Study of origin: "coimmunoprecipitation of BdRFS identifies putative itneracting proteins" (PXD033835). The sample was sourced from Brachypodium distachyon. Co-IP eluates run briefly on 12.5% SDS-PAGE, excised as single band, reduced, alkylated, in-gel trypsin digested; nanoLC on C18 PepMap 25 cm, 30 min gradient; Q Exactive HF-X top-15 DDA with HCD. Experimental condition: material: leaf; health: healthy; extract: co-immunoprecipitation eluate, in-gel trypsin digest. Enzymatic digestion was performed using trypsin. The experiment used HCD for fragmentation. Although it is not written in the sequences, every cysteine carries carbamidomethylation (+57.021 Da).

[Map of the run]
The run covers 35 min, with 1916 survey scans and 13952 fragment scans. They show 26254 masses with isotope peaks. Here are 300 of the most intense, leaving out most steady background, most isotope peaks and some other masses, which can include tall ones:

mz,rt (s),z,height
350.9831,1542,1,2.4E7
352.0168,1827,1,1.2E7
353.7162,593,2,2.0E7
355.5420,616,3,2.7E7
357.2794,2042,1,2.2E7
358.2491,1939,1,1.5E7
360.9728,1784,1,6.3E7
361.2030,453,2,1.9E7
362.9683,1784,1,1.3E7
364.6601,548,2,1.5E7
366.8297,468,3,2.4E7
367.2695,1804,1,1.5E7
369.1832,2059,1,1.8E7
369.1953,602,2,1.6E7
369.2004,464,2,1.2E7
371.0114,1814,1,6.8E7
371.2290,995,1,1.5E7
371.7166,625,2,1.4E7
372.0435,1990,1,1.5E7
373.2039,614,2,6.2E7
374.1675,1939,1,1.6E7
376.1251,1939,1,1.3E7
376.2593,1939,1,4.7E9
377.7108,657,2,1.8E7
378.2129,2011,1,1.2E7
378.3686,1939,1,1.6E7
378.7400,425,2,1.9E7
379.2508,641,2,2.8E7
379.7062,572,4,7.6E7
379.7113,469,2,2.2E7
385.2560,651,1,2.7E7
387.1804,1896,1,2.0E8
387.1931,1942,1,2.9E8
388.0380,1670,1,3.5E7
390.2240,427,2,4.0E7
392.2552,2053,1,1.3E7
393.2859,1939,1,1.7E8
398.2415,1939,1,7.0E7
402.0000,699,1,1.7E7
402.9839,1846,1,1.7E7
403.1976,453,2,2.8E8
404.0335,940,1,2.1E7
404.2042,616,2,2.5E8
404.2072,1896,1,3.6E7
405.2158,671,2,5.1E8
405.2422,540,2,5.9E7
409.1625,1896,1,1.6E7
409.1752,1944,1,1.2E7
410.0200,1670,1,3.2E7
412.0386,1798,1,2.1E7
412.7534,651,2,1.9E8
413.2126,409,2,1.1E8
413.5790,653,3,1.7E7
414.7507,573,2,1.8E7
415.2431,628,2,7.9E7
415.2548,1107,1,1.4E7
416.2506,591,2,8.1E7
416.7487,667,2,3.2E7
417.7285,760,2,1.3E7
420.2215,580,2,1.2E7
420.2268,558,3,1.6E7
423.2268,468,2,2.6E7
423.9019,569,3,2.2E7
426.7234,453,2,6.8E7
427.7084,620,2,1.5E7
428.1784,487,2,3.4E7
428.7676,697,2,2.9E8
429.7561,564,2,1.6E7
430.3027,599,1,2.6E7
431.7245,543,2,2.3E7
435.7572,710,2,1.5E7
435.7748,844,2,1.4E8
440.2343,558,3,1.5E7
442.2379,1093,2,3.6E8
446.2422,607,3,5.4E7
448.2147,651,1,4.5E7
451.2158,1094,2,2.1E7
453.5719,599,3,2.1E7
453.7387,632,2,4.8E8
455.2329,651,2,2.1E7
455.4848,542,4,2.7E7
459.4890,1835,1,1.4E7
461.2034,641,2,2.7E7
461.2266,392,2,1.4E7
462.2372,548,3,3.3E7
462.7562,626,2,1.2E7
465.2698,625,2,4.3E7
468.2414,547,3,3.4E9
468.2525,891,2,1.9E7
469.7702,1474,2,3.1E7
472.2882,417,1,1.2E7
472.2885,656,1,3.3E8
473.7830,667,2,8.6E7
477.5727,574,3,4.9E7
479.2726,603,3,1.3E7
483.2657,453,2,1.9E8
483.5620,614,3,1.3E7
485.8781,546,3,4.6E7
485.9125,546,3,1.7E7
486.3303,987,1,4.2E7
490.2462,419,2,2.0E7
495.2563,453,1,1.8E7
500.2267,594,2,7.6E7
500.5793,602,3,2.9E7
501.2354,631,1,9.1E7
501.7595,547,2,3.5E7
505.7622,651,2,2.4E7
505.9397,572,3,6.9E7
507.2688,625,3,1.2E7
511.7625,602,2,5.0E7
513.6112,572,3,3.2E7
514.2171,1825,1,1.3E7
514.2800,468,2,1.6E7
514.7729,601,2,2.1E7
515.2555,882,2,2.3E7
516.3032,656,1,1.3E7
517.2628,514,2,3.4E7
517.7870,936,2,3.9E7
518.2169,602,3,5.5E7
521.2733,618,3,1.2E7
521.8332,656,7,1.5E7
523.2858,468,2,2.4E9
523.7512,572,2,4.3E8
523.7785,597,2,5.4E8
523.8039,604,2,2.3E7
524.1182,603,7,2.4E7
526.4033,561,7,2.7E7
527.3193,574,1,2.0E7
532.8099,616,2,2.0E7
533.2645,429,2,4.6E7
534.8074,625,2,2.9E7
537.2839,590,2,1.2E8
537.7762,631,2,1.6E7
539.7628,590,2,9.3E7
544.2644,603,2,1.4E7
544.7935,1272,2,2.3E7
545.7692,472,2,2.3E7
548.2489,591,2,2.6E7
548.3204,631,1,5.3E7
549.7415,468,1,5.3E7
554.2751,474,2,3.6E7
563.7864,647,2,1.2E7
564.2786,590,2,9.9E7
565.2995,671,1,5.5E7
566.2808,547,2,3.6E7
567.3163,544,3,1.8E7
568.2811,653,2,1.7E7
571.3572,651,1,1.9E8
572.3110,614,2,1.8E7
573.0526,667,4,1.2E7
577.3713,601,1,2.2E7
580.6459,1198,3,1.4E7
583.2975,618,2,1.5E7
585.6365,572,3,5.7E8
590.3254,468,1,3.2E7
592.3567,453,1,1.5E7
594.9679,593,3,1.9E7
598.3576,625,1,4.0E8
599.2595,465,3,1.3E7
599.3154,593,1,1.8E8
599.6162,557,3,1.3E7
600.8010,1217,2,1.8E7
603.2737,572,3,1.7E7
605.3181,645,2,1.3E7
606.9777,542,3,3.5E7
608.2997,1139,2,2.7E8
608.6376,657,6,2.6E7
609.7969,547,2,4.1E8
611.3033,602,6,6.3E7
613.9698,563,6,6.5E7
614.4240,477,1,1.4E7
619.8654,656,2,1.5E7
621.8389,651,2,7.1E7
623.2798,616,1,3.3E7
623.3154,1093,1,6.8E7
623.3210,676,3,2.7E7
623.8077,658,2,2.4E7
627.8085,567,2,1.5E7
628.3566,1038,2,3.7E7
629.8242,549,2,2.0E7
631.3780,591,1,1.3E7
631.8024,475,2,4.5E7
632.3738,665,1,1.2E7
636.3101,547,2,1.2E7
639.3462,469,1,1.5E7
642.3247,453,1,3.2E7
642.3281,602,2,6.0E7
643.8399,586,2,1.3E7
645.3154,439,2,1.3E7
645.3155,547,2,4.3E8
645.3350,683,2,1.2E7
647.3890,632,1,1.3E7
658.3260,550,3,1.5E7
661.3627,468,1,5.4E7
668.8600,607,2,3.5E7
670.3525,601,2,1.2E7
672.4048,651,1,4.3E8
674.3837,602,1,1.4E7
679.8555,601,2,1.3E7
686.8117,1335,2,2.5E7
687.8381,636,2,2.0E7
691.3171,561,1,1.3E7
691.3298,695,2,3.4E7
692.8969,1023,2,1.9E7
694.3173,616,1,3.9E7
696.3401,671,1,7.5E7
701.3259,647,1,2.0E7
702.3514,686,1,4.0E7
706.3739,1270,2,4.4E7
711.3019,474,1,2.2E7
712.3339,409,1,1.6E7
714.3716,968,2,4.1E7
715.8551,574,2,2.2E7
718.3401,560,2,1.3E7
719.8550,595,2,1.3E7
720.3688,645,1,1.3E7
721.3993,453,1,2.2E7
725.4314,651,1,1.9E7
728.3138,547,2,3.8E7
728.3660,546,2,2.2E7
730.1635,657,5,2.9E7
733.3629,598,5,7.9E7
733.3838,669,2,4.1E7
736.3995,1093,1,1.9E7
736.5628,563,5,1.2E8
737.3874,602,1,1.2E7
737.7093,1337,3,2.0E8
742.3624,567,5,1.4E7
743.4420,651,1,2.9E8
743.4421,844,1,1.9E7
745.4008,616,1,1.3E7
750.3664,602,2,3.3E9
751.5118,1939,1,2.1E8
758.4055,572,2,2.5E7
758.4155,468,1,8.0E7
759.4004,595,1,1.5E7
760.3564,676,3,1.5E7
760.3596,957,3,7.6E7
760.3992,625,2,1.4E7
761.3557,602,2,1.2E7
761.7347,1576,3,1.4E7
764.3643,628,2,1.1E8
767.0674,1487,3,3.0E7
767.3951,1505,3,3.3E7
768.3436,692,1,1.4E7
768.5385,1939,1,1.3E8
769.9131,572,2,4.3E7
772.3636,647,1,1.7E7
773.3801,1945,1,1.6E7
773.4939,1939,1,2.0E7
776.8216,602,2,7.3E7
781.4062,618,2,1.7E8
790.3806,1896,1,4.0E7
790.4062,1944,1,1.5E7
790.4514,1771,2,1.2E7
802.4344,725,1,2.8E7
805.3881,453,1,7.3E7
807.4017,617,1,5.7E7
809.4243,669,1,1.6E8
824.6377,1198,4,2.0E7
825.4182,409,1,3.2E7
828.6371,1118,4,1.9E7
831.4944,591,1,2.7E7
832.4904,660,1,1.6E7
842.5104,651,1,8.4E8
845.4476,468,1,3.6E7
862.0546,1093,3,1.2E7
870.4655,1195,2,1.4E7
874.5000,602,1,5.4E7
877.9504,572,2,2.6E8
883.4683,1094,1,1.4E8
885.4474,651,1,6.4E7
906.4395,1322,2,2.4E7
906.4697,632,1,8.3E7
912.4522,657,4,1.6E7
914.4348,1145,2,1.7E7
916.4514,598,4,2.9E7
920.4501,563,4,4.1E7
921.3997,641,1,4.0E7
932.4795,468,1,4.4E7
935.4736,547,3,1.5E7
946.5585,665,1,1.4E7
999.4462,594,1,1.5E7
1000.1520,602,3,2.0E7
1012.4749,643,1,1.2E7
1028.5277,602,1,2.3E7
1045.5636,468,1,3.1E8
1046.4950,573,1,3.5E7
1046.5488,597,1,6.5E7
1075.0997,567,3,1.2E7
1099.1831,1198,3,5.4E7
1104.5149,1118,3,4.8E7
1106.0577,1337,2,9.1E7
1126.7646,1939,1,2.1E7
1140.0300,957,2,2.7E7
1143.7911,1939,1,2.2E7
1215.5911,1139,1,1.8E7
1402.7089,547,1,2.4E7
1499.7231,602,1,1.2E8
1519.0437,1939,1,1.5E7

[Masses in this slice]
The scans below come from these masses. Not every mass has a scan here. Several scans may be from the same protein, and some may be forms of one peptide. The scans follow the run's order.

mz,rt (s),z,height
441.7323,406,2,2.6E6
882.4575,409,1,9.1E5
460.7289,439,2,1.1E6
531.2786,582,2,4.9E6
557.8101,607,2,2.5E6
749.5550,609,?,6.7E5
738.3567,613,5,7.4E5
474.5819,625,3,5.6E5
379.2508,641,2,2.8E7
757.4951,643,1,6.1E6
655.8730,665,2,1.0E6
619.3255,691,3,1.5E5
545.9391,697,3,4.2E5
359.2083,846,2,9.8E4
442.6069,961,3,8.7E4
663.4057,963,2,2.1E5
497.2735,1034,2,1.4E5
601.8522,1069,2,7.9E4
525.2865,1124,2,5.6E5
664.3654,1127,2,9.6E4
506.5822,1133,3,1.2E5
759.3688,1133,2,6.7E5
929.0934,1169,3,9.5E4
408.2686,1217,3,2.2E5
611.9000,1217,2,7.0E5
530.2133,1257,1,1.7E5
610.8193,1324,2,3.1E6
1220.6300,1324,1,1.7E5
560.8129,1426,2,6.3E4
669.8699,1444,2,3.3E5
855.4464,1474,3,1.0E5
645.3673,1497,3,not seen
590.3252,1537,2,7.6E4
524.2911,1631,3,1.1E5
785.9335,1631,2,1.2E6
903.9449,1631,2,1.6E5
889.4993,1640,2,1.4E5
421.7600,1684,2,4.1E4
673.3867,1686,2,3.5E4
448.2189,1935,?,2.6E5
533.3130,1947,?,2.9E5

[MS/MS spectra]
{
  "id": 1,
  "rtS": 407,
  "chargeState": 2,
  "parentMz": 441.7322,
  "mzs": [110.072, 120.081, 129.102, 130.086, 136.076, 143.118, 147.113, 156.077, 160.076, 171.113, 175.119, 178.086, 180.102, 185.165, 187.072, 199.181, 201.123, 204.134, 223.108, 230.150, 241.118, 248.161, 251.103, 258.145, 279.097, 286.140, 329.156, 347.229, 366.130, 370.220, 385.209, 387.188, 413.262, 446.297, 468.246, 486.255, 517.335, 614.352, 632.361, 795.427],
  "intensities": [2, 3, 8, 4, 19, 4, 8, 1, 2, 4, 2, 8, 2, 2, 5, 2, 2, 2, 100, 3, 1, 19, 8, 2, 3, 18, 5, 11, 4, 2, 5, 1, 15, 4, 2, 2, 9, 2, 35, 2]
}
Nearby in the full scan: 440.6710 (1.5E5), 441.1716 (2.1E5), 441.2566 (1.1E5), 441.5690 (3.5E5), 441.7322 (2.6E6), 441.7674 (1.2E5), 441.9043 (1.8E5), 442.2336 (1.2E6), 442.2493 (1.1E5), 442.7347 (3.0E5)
Call: SYDAVVTK
How sure: 99%
Next best: nothing close
Identified fragments: 129.102 (y1-H2O), 130.086 (y1-NH3), 136.076 (immonium Y), 143.118 (internal AV-CO), 147.113 (y1), 171.113 (internal AV), 187.072 (internal DA), 201.123 (internal VT), 223.108 (a2), 230.150 (y2-H2O), 248.161 (y2), 251.103 (b2), 279.097 (internal YD), 286.140 (internal DAV), 347.229 (y3), 366.130 (b3), 385.209 (internal DAVV), 446.297 (y4), 517.335 (y5), 614.352 (y6-H2O), 632.361 (y6), 795.427 (y7)

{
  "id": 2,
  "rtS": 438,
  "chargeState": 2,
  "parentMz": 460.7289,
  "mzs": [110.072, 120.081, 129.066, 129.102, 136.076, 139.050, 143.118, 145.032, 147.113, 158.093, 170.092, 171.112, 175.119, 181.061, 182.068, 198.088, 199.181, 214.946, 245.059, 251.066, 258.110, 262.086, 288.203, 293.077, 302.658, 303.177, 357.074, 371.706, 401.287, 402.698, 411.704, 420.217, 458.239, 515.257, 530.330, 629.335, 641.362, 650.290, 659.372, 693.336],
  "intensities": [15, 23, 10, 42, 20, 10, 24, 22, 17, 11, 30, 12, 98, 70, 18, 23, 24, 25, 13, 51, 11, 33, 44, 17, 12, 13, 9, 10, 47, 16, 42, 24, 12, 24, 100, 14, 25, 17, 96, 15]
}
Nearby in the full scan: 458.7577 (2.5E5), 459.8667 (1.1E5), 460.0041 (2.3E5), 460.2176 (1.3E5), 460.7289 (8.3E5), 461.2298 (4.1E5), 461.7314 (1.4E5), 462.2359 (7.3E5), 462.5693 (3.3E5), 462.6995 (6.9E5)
Call: NM(+15.99)ELEIR
How sure: 95%
Next best: nothing close
Identified fragments: 158.093 (y1-NH3), 175.119 (y1), 198.088 (b2-CH4SO), 245.059 (b2-NH3), 262.086 (b2), 288.203 (y2), 530.330 (y4), 641.362 (y5-H2O), 659.372 (y5)

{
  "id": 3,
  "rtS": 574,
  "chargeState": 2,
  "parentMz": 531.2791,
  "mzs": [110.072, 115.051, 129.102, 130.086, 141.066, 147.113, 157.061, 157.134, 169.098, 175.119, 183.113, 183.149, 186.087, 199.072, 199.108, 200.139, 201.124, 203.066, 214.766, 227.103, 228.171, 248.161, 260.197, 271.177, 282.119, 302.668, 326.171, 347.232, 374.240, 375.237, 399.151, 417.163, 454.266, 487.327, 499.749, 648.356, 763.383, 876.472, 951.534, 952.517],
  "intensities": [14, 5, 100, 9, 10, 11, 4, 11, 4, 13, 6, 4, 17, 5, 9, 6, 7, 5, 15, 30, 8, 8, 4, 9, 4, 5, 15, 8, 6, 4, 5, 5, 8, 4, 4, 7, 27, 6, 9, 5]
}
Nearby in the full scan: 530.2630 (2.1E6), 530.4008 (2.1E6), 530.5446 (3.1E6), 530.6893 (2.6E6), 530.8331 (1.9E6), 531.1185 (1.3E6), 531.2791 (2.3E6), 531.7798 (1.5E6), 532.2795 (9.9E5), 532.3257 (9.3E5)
Call: GGAIDDSVVTK
How sure: 99%
Next best: nothing close
Identified fragments: 115.051 (b2), 129.102 (y1-H2O), 130.086 (y1-NH3), 147.113 (y1), 186.087 (b3), 248.161 (y2), 347.232 (y3), 417.163 (internal DDSV), 648.356 (y6), 763.383 (y7), 876.472 (y8)

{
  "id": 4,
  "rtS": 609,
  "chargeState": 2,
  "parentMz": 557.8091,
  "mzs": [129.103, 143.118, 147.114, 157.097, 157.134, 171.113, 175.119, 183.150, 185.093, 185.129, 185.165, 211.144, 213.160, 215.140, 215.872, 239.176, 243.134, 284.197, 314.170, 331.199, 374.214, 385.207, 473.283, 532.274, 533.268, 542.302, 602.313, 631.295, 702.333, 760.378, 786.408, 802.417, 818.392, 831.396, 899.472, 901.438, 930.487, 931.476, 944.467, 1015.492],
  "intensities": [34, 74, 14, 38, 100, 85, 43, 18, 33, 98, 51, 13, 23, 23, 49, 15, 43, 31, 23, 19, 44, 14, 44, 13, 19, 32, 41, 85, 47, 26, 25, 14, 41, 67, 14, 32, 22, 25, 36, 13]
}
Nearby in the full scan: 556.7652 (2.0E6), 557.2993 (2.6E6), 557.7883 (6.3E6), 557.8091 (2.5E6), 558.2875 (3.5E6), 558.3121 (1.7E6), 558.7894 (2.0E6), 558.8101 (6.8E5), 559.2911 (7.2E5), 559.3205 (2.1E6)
Call: no peptide assigned

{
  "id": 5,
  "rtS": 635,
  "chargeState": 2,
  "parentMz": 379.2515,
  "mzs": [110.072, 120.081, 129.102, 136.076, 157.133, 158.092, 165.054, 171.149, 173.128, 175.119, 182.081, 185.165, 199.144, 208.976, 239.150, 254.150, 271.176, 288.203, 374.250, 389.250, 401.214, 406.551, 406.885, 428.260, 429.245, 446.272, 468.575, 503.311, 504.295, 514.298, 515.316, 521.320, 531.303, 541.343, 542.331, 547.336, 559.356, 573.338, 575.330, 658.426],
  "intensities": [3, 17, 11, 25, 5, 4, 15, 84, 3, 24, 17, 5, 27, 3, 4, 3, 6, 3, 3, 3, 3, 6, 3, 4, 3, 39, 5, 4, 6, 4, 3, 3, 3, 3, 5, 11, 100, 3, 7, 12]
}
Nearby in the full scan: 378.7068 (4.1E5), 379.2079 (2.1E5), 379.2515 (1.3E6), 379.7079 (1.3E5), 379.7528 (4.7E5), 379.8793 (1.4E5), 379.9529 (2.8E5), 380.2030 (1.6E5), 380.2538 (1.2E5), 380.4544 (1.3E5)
Call: VVIGTLR
How sure: 95%
Next best: nothing close
Identified fragments: 158.092 (y1-NH3), 171.149 (a2), 175.119 (y1), 199.144 (b2), 271.176 (y2-NH3), 288.203 (y2), 389.250 (y3), 428.260 (y4-H2O), 429.245 (y4-NH3), 446.272 (y4), 541.343 (y5-H2O), 542.331 (y5-NH3), 559.356 (y5), 658.426 (y6)

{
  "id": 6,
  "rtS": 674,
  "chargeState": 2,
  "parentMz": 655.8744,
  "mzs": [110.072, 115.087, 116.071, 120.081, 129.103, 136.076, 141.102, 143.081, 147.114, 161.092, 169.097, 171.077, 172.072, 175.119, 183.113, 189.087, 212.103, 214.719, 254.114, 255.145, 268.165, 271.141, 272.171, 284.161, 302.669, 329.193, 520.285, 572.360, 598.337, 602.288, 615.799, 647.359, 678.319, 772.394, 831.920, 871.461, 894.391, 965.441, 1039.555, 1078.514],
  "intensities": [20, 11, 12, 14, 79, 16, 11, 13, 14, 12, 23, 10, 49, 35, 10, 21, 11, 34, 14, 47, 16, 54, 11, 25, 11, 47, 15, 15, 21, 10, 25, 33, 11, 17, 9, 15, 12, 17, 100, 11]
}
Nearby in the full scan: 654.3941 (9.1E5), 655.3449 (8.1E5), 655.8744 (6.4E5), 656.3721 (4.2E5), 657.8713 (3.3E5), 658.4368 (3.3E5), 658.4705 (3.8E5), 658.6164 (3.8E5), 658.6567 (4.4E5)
Call: RVGIFSQGPPPR
How sure: 60%
Next best: another sequence or form 40%
Identified fragments: 120.081 (immonium F), 175.119 (y1), 255.145 (y2-NH3), 272.171 (y2), 520.285 (b10++), 647.359 (precursor-NH3++), 1039.555 (b10)

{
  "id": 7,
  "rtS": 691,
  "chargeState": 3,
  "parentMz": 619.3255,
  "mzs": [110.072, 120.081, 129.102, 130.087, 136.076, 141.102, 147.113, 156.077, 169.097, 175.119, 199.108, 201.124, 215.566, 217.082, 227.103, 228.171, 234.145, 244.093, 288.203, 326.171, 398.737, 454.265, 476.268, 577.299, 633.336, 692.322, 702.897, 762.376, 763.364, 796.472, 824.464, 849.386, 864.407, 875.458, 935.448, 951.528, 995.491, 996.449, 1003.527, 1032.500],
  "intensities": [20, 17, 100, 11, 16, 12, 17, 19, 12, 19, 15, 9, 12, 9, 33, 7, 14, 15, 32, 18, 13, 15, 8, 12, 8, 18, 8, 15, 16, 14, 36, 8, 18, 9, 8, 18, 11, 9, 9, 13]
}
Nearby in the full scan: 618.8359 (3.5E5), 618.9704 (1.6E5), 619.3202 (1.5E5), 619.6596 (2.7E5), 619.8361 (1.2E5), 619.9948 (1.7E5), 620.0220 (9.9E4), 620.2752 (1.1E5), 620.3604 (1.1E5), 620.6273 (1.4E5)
Call: LSQREPLPATADSSDLR
How sure: 99%
Next best: nothing close
Identified fragments: 175.119 (y1), 201.124 (b2), 288.203 (y2), 577.299 (y5), 692.322 (y6), 763.364 (y7), 796.472 (a7), 824.464 (b7), 864.407 (y8), 935.448 (y9), 1032.500 (y10)

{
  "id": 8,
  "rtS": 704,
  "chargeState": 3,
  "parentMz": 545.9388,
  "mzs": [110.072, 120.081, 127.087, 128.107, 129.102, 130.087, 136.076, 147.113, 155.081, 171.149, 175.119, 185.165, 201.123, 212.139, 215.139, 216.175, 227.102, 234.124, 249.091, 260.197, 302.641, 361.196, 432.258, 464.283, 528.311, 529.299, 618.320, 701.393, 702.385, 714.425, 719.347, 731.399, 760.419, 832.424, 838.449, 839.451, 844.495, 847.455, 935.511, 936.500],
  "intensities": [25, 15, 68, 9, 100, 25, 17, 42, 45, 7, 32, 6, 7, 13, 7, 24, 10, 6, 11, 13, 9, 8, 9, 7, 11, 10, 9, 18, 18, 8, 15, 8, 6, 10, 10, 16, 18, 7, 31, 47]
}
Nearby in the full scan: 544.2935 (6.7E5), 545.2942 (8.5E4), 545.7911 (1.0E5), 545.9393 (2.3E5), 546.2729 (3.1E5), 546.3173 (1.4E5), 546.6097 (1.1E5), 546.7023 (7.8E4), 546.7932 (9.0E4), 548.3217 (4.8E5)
Call: KGM(+15.99)GDM(+15.99)GNVHLGFLK
How sure: 80%
Next best: another sequence or form 20%
Identified fragments: 110.072 (immonium H), 120.081 (immonium F), 129.102 (y1-H2O), 130.087 (y1-NH3), 147.113 (y1), 260.197 (y2), 464.283 (y4), 714.425 (y6)

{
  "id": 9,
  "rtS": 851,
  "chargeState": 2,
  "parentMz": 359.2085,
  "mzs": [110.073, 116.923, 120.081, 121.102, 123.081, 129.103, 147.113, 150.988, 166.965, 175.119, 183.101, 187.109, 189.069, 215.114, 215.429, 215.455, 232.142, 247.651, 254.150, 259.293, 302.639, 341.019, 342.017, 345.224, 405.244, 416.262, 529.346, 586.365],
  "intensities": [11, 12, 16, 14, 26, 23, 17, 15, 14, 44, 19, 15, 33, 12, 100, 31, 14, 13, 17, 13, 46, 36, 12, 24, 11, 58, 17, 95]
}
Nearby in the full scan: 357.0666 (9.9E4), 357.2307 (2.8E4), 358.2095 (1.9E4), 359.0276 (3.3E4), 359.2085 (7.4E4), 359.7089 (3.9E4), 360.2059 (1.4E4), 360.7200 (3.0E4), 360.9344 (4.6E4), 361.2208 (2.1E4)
Call: MGLGIAR
How sure: 80%
Next best: another sequence or form 20%
Identified fragments: 175.119 (y1), 189.069 (b2), 416.262 (y4), 529.346 (y5), 586.365 (y6)

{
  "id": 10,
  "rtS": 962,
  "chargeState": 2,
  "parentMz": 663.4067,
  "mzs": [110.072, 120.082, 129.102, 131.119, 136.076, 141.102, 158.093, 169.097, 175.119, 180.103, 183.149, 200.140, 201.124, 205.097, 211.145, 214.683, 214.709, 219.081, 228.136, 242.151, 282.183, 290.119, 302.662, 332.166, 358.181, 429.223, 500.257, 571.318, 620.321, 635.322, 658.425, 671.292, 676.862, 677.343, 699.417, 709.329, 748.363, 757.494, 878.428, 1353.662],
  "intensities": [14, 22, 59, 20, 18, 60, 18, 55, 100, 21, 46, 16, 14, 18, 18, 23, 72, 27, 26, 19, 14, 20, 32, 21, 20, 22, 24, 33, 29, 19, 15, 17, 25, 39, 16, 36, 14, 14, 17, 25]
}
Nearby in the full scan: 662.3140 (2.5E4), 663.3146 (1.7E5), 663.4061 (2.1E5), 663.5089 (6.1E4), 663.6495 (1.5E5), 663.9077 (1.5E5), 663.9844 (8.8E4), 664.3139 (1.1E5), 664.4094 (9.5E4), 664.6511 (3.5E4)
Call: LNANRVVIGTLR
How sure: 90%
Next best: nothing close
Identified fragments: 158.093 (y1-NH3), 175.119 (y1), 200.140 (a2), 228.136 (b2), 658.425 (y6), 757.494 (y7)

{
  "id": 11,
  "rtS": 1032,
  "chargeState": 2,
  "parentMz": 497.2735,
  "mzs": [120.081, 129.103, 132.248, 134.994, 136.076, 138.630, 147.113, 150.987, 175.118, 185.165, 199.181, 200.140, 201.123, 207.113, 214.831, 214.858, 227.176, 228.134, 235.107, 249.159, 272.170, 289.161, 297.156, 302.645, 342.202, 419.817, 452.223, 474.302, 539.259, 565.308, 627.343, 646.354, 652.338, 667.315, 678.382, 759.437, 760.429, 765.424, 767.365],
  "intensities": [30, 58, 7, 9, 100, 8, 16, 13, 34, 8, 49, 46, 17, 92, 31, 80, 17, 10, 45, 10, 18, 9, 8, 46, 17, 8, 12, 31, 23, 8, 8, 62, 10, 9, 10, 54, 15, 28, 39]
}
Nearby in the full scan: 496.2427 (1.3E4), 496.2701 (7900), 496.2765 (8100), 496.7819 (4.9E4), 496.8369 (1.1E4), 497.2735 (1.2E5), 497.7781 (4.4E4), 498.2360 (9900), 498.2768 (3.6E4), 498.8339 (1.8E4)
Call: LLDISYNR
How sure: 50%
Next best: LLDLSYNR 50%
Identified fragments under the best match: 136.076 (immonium Y), 175.118 (y1), 199.181 (a2), 227.176 (b2), 289.161 (y2), 342.202 (b3), 452.223 (y3), 539.259 (y4), 652.338 (y5), 767.365 (y6)

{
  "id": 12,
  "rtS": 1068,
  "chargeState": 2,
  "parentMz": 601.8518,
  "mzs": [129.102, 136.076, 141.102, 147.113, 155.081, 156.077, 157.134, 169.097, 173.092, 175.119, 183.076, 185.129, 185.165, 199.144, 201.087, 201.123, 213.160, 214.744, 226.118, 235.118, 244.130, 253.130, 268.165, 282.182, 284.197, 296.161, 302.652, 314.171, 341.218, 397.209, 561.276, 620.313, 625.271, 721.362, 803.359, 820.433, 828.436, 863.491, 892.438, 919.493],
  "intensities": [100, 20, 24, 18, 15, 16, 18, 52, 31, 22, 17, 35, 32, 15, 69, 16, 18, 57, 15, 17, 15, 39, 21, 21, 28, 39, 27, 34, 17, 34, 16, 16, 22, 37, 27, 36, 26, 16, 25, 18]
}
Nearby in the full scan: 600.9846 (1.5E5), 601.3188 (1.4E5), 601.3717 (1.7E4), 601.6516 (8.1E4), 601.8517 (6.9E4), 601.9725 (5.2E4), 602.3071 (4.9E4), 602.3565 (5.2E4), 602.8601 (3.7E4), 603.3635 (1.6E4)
Call: LAVVVTYGQPR
How sure: 99%
Next best: nothing close
Identified fragments: 136.076 (immonium Y), 157.134 (a2), 175.119 (y1), 185.129 (b2), 284.197 (b3), 620.313 (y5), 721.362 (y6), 820.433 (y7), 919.493 (y8)

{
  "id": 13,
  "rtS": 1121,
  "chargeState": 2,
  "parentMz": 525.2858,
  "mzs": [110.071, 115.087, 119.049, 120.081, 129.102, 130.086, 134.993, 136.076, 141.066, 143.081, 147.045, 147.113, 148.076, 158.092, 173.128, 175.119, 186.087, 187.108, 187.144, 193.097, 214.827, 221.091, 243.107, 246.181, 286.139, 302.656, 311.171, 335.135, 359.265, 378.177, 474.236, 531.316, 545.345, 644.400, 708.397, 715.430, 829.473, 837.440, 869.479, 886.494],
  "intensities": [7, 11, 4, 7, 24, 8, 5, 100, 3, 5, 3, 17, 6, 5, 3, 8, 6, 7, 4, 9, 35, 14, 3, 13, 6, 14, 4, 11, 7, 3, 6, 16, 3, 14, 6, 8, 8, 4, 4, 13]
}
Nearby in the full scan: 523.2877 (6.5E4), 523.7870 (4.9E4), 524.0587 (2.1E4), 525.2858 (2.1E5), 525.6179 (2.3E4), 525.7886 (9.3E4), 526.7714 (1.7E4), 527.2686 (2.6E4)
Call: YGNALGDLVK
How sure: 65%
Next best: YGNAIGDLVK 35%
Identified fragments under the best match: 129.102 (y1-H2O), 130.086 (y1-NH3), 136.076 (immonium Y), 147.113 (y1), 158.092 (internal NA-CO), 186.087 (internal NA), 193.097 (a2), 221.091 (b2), 243.107 (internal GNA), 246.181 (y2), 286.139 (internal LGD), 335.135 (b3), 359.265 (y3), 531.316 (y5), 644.400 (y6), 715.430 (y7), 829.473 (y8), 869.479 (y9-NH3), 886.494 (y9)

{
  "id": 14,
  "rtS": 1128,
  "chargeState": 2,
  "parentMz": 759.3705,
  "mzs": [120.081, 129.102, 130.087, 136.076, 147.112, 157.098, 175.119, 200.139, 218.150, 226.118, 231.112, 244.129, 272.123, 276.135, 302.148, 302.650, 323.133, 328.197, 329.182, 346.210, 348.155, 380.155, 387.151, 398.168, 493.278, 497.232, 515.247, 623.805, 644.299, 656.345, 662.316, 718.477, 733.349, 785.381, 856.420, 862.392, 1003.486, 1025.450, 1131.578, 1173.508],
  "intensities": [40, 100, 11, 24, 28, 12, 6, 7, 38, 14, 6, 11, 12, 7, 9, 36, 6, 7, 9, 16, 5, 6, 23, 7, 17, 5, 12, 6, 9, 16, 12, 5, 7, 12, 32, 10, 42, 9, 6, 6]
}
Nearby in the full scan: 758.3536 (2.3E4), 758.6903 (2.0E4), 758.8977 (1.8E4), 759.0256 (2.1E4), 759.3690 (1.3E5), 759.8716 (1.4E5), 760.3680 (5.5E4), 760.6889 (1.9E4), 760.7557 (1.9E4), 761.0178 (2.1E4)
Call: VGDDKFAEYFQAK
How sure: 99%
Next best: nothing close
Identified fragments: 120.081 (immonium F), 129.102 (a2), 130.087 (y1-NH3), 136.076 (immonium Y), 147.112 (y1), 157.098 (b2), 200.139 (y2-H2O), 218.150 (y2), 244.129 (a3), 272.123 (b3), 276.135 (internal FQ), 328.197 (y3-H2O), 329.182 (y3-NH3), 346.210 (y3), 348.155 (internal FAE), 387.151 (b4), 493.278 (y4), 497.232 (b5-H2O), 515.247 (b5), 623.805 (y10++), 644.299 (b6-H2O), 656.345 (y5), 662.316 (b6), 733.349 (b7), 785.381 (y6), 856.420 (y7), 862.392 (b8), 1003.486 (y8), 1025.450 (b9), 1131.578 (y9)

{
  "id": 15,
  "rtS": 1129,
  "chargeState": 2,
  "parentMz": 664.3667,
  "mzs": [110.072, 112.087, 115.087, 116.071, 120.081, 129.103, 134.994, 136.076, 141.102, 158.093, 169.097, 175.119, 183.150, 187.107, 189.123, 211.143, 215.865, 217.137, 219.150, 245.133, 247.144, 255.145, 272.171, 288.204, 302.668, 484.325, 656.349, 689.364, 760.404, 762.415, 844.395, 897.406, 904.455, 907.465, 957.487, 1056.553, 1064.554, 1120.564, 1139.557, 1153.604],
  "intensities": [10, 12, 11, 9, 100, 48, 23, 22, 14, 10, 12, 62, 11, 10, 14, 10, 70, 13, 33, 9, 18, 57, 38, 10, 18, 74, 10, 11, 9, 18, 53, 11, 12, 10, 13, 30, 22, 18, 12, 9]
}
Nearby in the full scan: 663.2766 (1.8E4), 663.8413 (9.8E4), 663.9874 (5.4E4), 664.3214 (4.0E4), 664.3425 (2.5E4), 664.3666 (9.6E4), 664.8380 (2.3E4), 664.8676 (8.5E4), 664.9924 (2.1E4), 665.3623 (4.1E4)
Call: FVYRYDIVPR
How sure: 99%
Next best: nothing close
Identified fragments: 112.087 (immonium R-NH3), 120.081 (immonium F), 136.076 (immonium Y), 158.093 (y1-NH3), 175.119 (y1), 219.150 (a2), 247.144 (b2), 255.145 (y2-NH3), 272.171 (y2), 484.325 (y4), 762.415 (y6), 844.395 (b6), 957.487 (b7), 1056.553 (b8), 1064.554 (y8-NH3), 1153.604 (b9)

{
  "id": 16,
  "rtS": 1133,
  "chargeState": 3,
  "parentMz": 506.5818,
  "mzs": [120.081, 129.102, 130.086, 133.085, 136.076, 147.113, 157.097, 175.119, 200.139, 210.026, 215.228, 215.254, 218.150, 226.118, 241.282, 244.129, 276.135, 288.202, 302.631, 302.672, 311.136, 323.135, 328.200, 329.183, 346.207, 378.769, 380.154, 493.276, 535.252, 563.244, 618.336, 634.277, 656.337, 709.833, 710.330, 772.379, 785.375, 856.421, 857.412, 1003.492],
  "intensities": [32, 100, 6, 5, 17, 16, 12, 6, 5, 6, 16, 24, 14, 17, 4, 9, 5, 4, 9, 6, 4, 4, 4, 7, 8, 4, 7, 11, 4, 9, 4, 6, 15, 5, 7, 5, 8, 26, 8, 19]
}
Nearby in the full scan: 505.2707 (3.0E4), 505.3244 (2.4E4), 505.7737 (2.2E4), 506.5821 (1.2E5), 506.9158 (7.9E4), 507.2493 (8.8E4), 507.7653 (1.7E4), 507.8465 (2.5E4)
Same neutral mass as scan 14, in a different charge state and at about the same time. The peaks in common include scan 14's y1, y2, y3, y4, y5, y6, y7 and y8.
Call: VGDDKFAEYFQAK
How sure: 99%
Next best: nothing close
Identified fragments: 120.081 (immonium F), 129.102 (a2), 130.086 (y1-NH3), 136.076 (immonium Y), 147.113 (y1), 157.097 (b2), 200.139 (y2-H2O), 218.150 (y2), 244.129 (a3), 276.135 (internal FQ), 328.200 (y3-H2O), 329.183 (y3-NH3), 346.207 (y3), 493.276 (y4), 656.337 (y5), 709.833 (y12++), 710.330 (y12++ iso1), 785.375 (y6), 856.421 (y7), 1003.492 (y8)

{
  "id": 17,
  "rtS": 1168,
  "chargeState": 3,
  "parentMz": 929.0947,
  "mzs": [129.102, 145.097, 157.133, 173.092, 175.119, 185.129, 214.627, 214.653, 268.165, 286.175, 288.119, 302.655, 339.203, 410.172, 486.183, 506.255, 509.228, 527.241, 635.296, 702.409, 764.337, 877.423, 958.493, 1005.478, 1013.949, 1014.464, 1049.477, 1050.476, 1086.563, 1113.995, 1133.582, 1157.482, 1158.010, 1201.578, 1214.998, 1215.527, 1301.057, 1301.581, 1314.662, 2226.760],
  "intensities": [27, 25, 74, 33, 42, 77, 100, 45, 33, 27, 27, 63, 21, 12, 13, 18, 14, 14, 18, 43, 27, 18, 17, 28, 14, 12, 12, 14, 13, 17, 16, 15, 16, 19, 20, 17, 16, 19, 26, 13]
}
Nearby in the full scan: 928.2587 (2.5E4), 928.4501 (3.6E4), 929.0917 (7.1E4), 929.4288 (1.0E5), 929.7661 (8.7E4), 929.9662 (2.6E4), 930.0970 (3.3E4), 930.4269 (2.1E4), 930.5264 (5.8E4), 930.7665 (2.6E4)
Call: IATADSEAVEDEEYEKQIEETTER
How sure: 99%
Next best: nothing close
Identified fragments: 145.097 (internal AT-CO), 157.133 (a2), 173.092 (internal AT), 175.119 (y1), 185.129 (b2), 268.165 (b3-H2O), 286.175 (b3), 288.119 (internal TAD), 339.203 (b4-H2O), 506.255 (y4), 635.296 (y5), 764.337 (y6), 877.423 (y7), 1005.478 (y8), 1013.949 (y16++), 1049.477 (y17++), 1113.995 (y18++), 1133.582 (y9), 1301.057 (y22++)

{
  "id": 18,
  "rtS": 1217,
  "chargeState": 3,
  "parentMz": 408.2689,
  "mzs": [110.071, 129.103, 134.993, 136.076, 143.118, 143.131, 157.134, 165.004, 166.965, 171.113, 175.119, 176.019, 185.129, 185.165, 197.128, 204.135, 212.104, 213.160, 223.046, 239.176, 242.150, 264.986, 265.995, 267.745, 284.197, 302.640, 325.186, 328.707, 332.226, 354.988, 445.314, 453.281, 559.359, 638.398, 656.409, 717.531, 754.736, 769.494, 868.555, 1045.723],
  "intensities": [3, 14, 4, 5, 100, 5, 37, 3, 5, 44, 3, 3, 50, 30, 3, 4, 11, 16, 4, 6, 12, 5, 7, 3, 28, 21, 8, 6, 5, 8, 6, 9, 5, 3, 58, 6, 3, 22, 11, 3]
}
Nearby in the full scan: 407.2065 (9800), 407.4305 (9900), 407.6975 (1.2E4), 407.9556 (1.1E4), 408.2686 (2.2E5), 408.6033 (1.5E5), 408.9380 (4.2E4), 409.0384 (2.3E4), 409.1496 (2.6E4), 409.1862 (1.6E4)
Call: AVALVLPNLKGK
How sure: 99%
Next best: nothing close
Identified fragments: 129.103 (y1-H2O), 143.118 (a2), 157.134 (internal AL-CO), 171.113 (b2), 185.129 (internal AL), 185.165 (internal LV-CO), 204.135 (y2), 212.104 (internal PN), 213.160 (internal LV), 242.150 (b3), 284.197 (internal VAL), 325.186 (internal LPN), 328.707 (y6++), 332.226 (y3), 445.314 (y4), 453.281 (internal PNLK), 559.359 (y5), 656.409 (y6), 769.494 (y7), 868.555 (y8)

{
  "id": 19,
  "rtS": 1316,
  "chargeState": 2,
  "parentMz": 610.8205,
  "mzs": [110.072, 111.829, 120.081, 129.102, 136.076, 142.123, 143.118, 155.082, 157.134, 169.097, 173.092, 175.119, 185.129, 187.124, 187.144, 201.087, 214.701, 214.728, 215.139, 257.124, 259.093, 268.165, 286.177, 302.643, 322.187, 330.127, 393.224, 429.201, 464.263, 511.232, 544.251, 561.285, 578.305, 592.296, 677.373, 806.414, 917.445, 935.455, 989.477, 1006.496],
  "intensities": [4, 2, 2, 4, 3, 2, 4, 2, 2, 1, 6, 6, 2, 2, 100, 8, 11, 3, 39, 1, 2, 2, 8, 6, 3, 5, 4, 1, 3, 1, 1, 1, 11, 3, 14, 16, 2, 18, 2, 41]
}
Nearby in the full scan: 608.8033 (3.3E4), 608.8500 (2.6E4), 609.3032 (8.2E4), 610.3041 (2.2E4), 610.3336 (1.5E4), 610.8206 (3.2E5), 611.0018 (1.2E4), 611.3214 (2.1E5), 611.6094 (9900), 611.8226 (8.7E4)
Call: TLAEEVNAAFR
How sure: 99%
Next best: nothing close
Identified fragments: 120.081 (immonium F), 157.134 (internal LA-CO), 173.092 (internal AE-CO), 175.119 (y1), 185.129 (internal LA), 187.144 (a2), 201.087 (internal AE), 215.139 (b2), 257.124 (internal NAA), 259.093 (internal EE), 268.165 (b3-H2O), 286.177 (b3), 322.187 (y2), 330.127 (internal AEE), 393.224 (y3), 429.201 (internal AEEV), 464.263 (y4), 561.285 (y5-NH3), 578.305 (y5), 677.373 (y6), 806.414 (y7), 917.445 (y8-H2O), 935.455 (y8), 989.477 (y9-NH3), 1006.496 (y9)

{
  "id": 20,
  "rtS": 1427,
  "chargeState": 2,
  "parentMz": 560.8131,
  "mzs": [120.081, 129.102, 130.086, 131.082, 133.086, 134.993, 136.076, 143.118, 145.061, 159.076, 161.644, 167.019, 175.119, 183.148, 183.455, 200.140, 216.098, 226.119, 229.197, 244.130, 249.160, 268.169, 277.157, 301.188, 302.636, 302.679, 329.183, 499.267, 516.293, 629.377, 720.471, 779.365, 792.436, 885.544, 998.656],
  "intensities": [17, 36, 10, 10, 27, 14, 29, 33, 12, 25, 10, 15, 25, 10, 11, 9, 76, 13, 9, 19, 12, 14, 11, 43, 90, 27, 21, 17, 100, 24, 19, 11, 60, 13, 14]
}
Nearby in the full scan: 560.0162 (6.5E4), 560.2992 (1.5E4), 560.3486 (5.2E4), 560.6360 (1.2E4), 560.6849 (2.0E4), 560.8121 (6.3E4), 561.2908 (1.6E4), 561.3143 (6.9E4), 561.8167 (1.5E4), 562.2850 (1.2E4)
Call: TGGIYIPPFR
How sure: 99%
Next best: nothing close
Identified fragments: 120.081 (immonium F), 131.082 (a2), 136.076 (immonium Y), 159.076 (b2), 175.119 (y1), 216.098 (b3), 249.160 (internal IY-CO), 277.157 (internal IY), 301.188 (a4), 329.183 (b4), 499.267 (y4-NH3), 516.293 (y4), 629.377 (y5), 792.436 (y6)

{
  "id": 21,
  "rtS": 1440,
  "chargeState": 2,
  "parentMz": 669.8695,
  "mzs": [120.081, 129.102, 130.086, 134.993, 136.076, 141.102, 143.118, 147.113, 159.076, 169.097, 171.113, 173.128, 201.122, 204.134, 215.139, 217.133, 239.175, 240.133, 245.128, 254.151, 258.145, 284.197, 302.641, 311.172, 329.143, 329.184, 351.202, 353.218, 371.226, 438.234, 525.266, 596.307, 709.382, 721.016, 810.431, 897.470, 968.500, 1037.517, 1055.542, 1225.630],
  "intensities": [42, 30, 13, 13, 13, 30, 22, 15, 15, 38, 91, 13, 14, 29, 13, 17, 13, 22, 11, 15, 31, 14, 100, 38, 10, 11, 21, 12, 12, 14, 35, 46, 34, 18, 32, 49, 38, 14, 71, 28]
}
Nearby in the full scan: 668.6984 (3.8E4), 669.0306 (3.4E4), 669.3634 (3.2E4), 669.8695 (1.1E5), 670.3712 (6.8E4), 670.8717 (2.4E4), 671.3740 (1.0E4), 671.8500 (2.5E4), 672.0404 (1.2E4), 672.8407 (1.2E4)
Call: IGLSASTIASSFGK
How sure: 99%
Next best: nothing close
Identified fragments: 120.081 (immonium F), 129.102 (y1-H2O), 130.086 (y1-NH3), 143.118 (a2), 147.113 (y1), 159.076 (internal SA), 171.113 (b2), 173.128 (internal LS-CO), 201.122 (internal LS), 204.134 (y2), 215.139 (internal TI), 240.133 (internal GLS-H2O), 258.145 (internal GLS), 284.197 (b3), 329.184 (internal GLSA), 351.202 (y3), 353.218 (b4-H2O), 371.226 (b4), 438.234 (y4), 525.266 (y5), 596.307 (y6), 709.382 (y7), 810.431 (y8), 897.470 (y9), 968.500 (y10), 1037.517 (y11-H2O), 1055.542 (y11), 1225.630 (y13)

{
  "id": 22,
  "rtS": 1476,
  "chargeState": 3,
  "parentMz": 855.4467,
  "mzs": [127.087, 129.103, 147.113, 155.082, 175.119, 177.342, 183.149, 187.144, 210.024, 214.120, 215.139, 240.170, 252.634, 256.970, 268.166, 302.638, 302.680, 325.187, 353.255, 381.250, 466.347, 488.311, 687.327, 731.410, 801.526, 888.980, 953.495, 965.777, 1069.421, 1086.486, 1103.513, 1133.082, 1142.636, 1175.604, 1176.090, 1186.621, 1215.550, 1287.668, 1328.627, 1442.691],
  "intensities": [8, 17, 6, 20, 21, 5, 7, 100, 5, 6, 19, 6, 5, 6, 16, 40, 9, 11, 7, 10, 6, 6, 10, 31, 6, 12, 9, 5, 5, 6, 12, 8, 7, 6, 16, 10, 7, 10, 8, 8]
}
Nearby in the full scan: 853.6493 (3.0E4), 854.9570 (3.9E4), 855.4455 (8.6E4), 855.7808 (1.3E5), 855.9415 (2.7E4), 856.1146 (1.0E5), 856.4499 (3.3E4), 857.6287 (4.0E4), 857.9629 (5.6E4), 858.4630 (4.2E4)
Call: TISDNKELSDYRPEDISLSLLR
How sure: 90%
Next best: nothing close
Identified fragments: 175.119 (y1), 187.144 (a2), 215.139 (b2), 488.311 (y4), 731.410 (y12++), 801.526 (y7), 888.980 (y15++), 953.495 (y16++), 1086.486 (b10-NH3), 1103.513 (b10), 1142.636 (y10), 1175.604 (y20++), 1186.621 (b21-H2O++)

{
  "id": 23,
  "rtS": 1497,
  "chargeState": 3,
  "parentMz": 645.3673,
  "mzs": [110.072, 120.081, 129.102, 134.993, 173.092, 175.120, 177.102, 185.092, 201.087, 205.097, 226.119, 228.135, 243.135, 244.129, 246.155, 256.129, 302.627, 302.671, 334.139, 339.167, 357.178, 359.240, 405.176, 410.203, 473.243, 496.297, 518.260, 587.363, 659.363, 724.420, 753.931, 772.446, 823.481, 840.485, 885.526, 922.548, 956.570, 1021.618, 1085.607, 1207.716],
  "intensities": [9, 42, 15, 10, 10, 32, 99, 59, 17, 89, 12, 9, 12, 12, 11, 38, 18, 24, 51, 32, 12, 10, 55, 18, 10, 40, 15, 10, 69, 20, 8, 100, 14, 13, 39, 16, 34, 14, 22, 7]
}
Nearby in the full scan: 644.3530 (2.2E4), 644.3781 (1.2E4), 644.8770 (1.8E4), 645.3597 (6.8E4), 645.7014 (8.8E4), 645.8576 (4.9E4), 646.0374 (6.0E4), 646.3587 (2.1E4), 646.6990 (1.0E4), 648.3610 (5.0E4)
Call: (+42.01)-AAATAAVESVVVVHNVAKR
How sure: 99%
Next best: nothing close
Identified fragments: 110.072 (immonium H), 175.120 (y1), 185.092 (b2), 226.119 (internal AAT-H2O), 228.135 (a3), 244.129 (internal AAT), 256.129 (b3), 339.167 (b4-H2O), 357.178 (b4), 410.203 (b5-H2O), 587.363 (y5), 724.420 (y6), 753.931 (y14++), 823.481 (y7), 922.548 (y8), 1021.618 (y9), 1207.716 (y11)
Probably co-isolated: GFEAIIYHIAR, charge 2, m/z 645.36; its peaks: 205.097 (b2), 246.155 (y2), 334.139 (b3), 359.240 (y3), 405.176 (b4), 496.297 (y4), 518.260 (b5), 659.363 (y5), 772.446 (y6), 885.526 (y7), 956.570 (y8), 1085.607 (y9)

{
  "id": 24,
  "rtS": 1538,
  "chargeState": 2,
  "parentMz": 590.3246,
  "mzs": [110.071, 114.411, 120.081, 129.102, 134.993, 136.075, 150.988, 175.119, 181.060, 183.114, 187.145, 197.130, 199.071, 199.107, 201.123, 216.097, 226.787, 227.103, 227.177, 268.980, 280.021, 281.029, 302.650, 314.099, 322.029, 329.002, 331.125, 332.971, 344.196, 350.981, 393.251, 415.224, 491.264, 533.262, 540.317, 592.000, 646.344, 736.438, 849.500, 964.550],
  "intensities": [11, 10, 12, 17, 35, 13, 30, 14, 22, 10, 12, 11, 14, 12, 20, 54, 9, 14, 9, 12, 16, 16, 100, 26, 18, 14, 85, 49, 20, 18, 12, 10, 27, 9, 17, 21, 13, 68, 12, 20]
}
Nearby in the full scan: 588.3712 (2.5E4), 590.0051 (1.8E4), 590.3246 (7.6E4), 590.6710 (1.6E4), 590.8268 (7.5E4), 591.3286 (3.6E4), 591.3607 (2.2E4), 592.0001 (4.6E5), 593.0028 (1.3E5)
Call: SQDIPVFFVK
How sure: 90%
Next best: nothing close
Identified fragments: 120.081 (immonium F), 129.102 (y1-H2O), 199.071 (b2-NH3), 216.097 (b2), 314.099 (b3-NH3), 331.125 (b3), 344.196 (internal PVF), 393.251 (y3), 491.264 (internal PVFF), 540.317 (y4), 736.438 (y6), 964.550 (y8)

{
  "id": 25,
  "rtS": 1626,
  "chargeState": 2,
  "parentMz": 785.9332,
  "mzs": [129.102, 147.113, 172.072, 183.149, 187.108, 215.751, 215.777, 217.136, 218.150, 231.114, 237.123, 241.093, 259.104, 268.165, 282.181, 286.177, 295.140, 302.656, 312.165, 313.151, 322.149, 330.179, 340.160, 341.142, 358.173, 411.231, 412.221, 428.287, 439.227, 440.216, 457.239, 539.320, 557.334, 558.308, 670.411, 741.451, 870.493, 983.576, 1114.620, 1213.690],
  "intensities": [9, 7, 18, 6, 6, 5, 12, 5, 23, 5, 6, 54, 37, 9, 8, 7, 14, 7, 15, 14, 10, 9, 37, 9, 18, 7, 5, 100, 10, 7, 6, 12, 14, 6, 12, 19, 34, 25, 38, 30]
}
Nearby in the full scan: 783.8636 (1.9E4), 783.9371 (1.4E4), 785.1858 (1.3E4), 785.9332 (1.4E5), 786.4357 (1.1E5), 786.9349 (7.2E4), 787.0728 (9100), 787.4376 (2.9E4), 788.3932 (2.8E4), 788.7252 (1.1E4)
Call: GNSVVMIEALEPIAK
How sure: 99%
Next best: nothing close
Identified fragments: 129.102 (y1-H2O), 147.113 (y1), 172.072 (b2), 187.108 (internal SV), 218.150 (y2), 231.114 (internal VM), 241.093 (b3-H2O), 259.104 (b3), 268.165 (internal SVV-H2O), 282.181 (internal PIA), 286.177 (internal SVV), 330.179 (a4), 340.160 (b4-H2O), 341.142 (b4-NH3), 358.173 (b4), 428.287 (y4), 439.227 (b5-H2O), 440.216 (b5-NH3), 457.239 (b5), 539.320 (y5-H2O), 557.334 (y5), 670.411 (y6), 741.451 (y7), 870.493 (y8), 983.576 (y9), 1114.620 (y10), 1213.690 (y11)

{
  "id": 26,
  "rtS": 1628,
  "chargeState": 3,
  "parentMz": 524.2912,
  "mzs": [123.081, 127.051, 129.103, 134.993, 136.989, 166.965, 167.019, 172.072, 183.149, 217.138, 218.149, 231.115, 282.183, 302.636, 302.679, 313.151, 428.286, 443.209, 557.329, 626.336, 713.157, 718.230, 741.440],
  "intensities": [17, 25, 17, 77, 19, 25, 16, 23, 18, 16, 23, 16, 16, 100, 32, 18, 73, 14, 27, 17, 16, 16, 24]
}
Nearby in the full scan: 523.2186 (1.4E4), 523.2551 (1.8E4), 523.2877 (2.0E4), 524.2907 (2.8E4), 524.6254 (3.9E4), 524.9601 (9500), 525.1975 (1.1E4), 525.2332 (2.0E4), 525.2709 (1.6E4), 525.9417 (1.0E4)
The same neutral mass as scan 25, at another charge and at about the same time. Shared peaks include that scan's b2, y2, y4, y5 and y7.
Call: GNSVVMIEALEPIAK
How sure: 90%
Next best: nothing close
Identified fragments: 129.103 (y1-H2O), 172.072 (b2), 218.149 (y2), 282.183 (internal PIA), 428.286 (y4), 557.329 (y5), 741.440 (y7)

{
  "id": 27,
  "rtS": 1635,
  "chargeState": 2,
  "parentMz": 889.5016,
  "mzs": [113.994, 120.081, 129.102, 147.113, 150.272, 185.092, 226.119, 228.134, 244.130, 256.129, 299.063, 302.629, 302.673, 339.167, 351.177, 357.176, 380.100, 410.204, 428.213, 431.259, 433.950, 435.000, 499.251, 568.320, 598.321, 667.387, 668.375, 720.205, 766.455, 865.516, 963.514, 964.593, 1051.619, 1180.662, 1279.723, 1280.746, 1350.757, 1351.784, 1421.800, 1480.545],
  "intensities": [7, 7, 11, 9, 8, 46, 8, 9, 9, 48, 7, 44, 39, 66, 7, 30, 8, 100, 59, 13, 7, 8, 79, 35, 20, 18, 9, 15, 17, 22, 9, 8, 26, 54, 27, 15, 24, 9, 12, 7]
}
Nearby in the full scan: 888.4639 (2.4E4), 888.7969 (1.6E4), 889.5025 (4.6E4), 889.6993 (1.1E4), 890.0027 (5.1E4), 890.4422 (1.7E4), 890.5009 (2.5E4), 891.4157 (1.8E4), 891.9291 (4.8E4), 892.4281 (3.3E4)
Against scan 23, this peptide measures about 156.09 Da lighter. Recurring here: scan 23's b2, b3 and b4. Moved by the same mass: that scan's y6 to 568.320 (y5 here), y7 to 667.387 (y6 here), y8 to 766.455 (y7 here), y9 to 865.516 (y8 here), y11 to 1051.619 (y10 here).
Call: (+42.01)-AAATAAVESVVVVHNVAK
How sure: 99%
Next best: nothing close
Identified fragments: 129.102 (y1-H2O), 147.113 (y1), 185.092 (b2), 226.119 (internal AAT-H2O), 228.134 (a3), 244.130 (internal AAT), 256.129 (b3), 339.167 (b4-H2O), 351.177 (internal VHN), 357.176 (b4), 410.204 (b5-H2O), 428.213 (b5), 431.259 (y4), 499.251 (b6), 568.320 (y5), 598.321 (b7), 667.387 (y6), 766.455 (y7), 865.516 (y8), 964.593 (y9), 1051.619 (y10), 1180.662 (y11), 1279.723 (y12), 1350.757 (y13), 1421.800 (y14)

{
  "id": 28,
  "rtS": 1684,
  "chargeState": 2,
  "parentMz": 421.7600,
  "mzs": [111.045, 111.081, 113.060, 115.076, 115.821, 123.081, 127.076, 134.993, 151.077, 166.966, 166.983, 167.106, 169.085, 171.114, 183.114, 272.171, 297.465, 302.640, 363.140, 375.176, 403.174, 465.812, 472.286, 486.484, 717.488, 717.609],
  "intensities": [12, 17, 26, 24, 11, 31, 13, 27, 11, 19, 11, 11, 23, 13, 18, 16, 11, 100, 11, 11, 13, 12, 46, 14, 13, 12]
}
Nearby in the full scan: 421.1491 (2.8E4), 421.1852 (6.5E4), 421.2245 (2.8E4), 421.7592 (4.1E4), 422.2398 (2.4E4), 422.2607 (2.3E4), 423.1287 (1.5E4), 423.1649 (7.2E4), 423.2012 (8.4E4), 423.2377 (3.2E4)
Call: not identified

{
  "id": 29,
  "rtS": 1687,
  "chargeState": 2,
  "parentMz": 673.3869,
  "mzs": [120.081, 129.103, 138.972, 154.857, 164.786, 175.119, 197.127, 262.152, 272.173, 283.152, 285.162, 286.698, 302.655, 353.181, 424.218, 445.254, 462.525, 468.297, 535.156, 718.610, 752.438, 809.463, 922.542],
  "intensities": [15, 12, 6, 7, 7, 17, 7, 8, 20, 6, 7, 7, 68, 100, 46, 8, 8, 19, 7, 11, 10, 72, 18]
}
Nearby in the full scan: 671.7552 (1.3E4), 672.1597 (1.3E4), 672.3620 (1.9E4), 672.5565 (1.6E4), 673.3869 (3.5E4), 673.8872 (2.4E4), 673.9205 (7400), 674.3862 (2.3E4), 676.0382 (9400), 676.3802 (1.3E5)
Call: (-17.03)-QLQAIGGNLPVPR
How sure: 99%
Next best: nothing close
Identified fragments: 175.119 (y1), 197.127 (a2), 272.173 (y2), 353.181 (b3), 424.218 (b4), 468.297 (y4), 752.438 (y7), 809.463 (y8), 922.542 (y9)

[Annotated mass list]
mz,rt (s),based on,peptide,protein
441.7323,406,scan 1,SYDAVVTK,Aminomethyltransferase (I1J202)
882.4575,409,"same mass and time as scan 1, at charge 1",SYDAVVTK,Aminomethyltransferase (I1J202)
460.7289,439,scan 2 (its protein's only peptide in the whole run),NM(+15.99)ELEIR,Uncharacterized protein (I1IK63) (rests on one peptide)
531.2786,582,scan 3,GGAIDDSVVTK,Aminomethyltransferase (I1J202)
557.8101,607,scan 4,unknown,-
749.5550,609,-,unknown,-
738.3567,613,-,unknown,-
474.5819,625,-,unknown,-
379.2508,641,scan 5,VVIGTLR,Small nuclear ribonucleoprotein G (I1IRS8)
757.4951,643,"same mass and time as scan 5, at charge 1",VVIGTLR,Small nuclear ribonucleoprotein G (I1IRS8)
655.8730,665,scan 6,RVGIFSQGPPPR (uncertain),"Aminomethyltransferase (I1J202), if the peptide is right"
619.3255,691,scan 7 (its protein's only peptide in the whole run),LSQREPLPATADSSDLR,C3H1-type domain-containing protein (I1IFR6) (rests on one peptide)
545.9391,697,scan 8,KGM(+15.99)GDM(+15.99)GNVHLGFLK (uncertain),"Fungal lipase-type domain-containing protein (I1HLP5), if the peptide is right"
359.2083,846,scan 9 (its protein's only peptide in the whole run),MGLGIAR (uncertain),"CBS domain-containing protein (A0A0Q3LCS3), if the peptide is right (rests on one peptide)"
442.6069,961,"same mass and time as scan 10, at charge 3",LNANRVVIGTLR,a variant or close relative of Small nuclear ribonucleoprotein G (I1IRS8)
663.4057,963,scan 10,LNANRVVIGTLR,a variant or close relative of Small nuclear ribonucleoprotein G (I1IRS8)
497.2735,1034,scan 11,LLDISYNR (I or L uncertain),Uncharacterized protein (I1H4F0)
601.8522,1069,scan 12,LAVVVTYGQPR,Fungal lipase-type domain-containing protein (I1HLP5)
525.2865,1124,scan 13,YGNALGDLVK (I or L uncertain),Fungal lipase-type domain-containing protein (I1HLP5)
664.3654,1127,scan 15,FVYRYDIVPR,Fungal lipase-type domain-containing protein (I1HLP5)
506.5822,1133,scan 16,VGDDKFAEYFQAK,Fungal lipase-type domain-containing protein (I1HLP5)
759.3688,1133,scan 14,VGDDKFAEYFQAK,Fungal lipase-type domain-containing protein (I1HLP5)
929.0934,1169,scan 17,IATADSEAVEDEEYEKQIEETTER,SKI-interacting protein SKIP SNW domain-containing protein (I1IEZ7)
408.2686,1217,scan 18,AVALVLPNLKGK,Glyceraldehyde-3-phosphate dehydrogenase (A0A0Q3GPX9)
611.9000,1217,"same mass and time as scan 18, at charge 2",AVALVLPNLKGK,Glyceraldehyde-3-phosphate dehydrogenase (A0A0Q3GPX9)
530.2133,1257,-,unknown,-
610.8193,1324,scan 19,TLAEEVNAAFR,Glyceraldehyde-3-phosphate dehydrogenase (A0A0Q3GPX9)
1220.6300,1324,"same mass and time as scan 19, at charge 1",TLAEEVNAAFR,Glyceraldehyde-3-phosphate dehydrogenase (A0A0Q3GPX9)
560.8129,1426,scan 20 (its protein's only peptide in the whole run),TGGIYIPPFR,MI domain-containing protein (I1ITC3) (rests on one peptide)
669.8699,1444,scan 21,IGLSASTIASSFGK,Pantothenate kinase 2 (I1IS70)
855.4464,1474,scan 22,TISDNKELSDYRPEDISLSLLR,Pantothenate kinase 2 (I1IS70)
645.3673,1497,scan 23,(+42.01)-AAATAAVESVVVVHNVAKR,tRNA/rRNA methyltransferase SpoU type domain-containing protein (I1HM34)
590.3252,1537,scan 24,SQDIPVFFVK,AAA+ ATPase domain-containing protein (A0A2K2DQF5)
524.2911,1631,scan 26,GNSVVMIEALEPIAK,Small nuclear ribonucleoprotein G (I1IRS8)
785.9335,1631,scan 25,GNSVVMIEALEPIAK,Small nuclear ribonucleoprotein G (I1IRS8)
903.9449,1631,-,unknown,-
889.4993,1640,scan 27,(+42.01)-AAATAAVESVVVVHNVAK,tRNA/rRNA methyltransferase SpoU type domain-containing protein (I1HM34)
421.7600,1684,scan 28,unknown,-
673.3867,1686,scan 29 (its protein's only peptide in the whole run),(-17.03)-QLQAIGGNLPVPR,R3H domain-containing protein (I1J3P4) (rests on one peptide)
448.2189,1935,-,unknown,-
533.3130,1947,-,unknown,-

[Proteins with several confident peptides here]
- Scans 1 and 3: 2 peptides of Aminomethyltransferase (LOC100824957, I1J202). These scans cover residues 128-138 and 392-399 of its 411 residues. Scan 6 may belong here too.
- Scans 5, 10, 25 and 26: 3 peptides of Small nuclear ribonucleoprotein G (LOC100828642, I1IRS8) or of its close relatives.
- Scans 12, 13, 14, 15 and 16: 4 peptides of Fungal lipase-type domain-containing protein (LOC100843563, I1HLP5). These scans cover residues 373-396, 408-417 and 465-474 of its 528 residues. Scan 8 may belong here too.
- Scans 18 and 19: 2 peptides of Glyceraldehyde-3-phosphate dehydrogenase (LOC100846055, A0A0Q3GPX9). These scans cover residues 291-302 and 328-338 of its 411 residues.
- Scans 21 and 22: 2 peptides of Pantothenate kinase 2 (LOC100839438, I1IS70). These scans cover residues 319-354 of its 912 residues.
- Scans 23 and 27: 2 peptides of tRNA/rRNA methyltransferase SpoU type domain-containing protein (LOC104582758, I1HM34). These scans cover residues 2-20 of its 223 residues.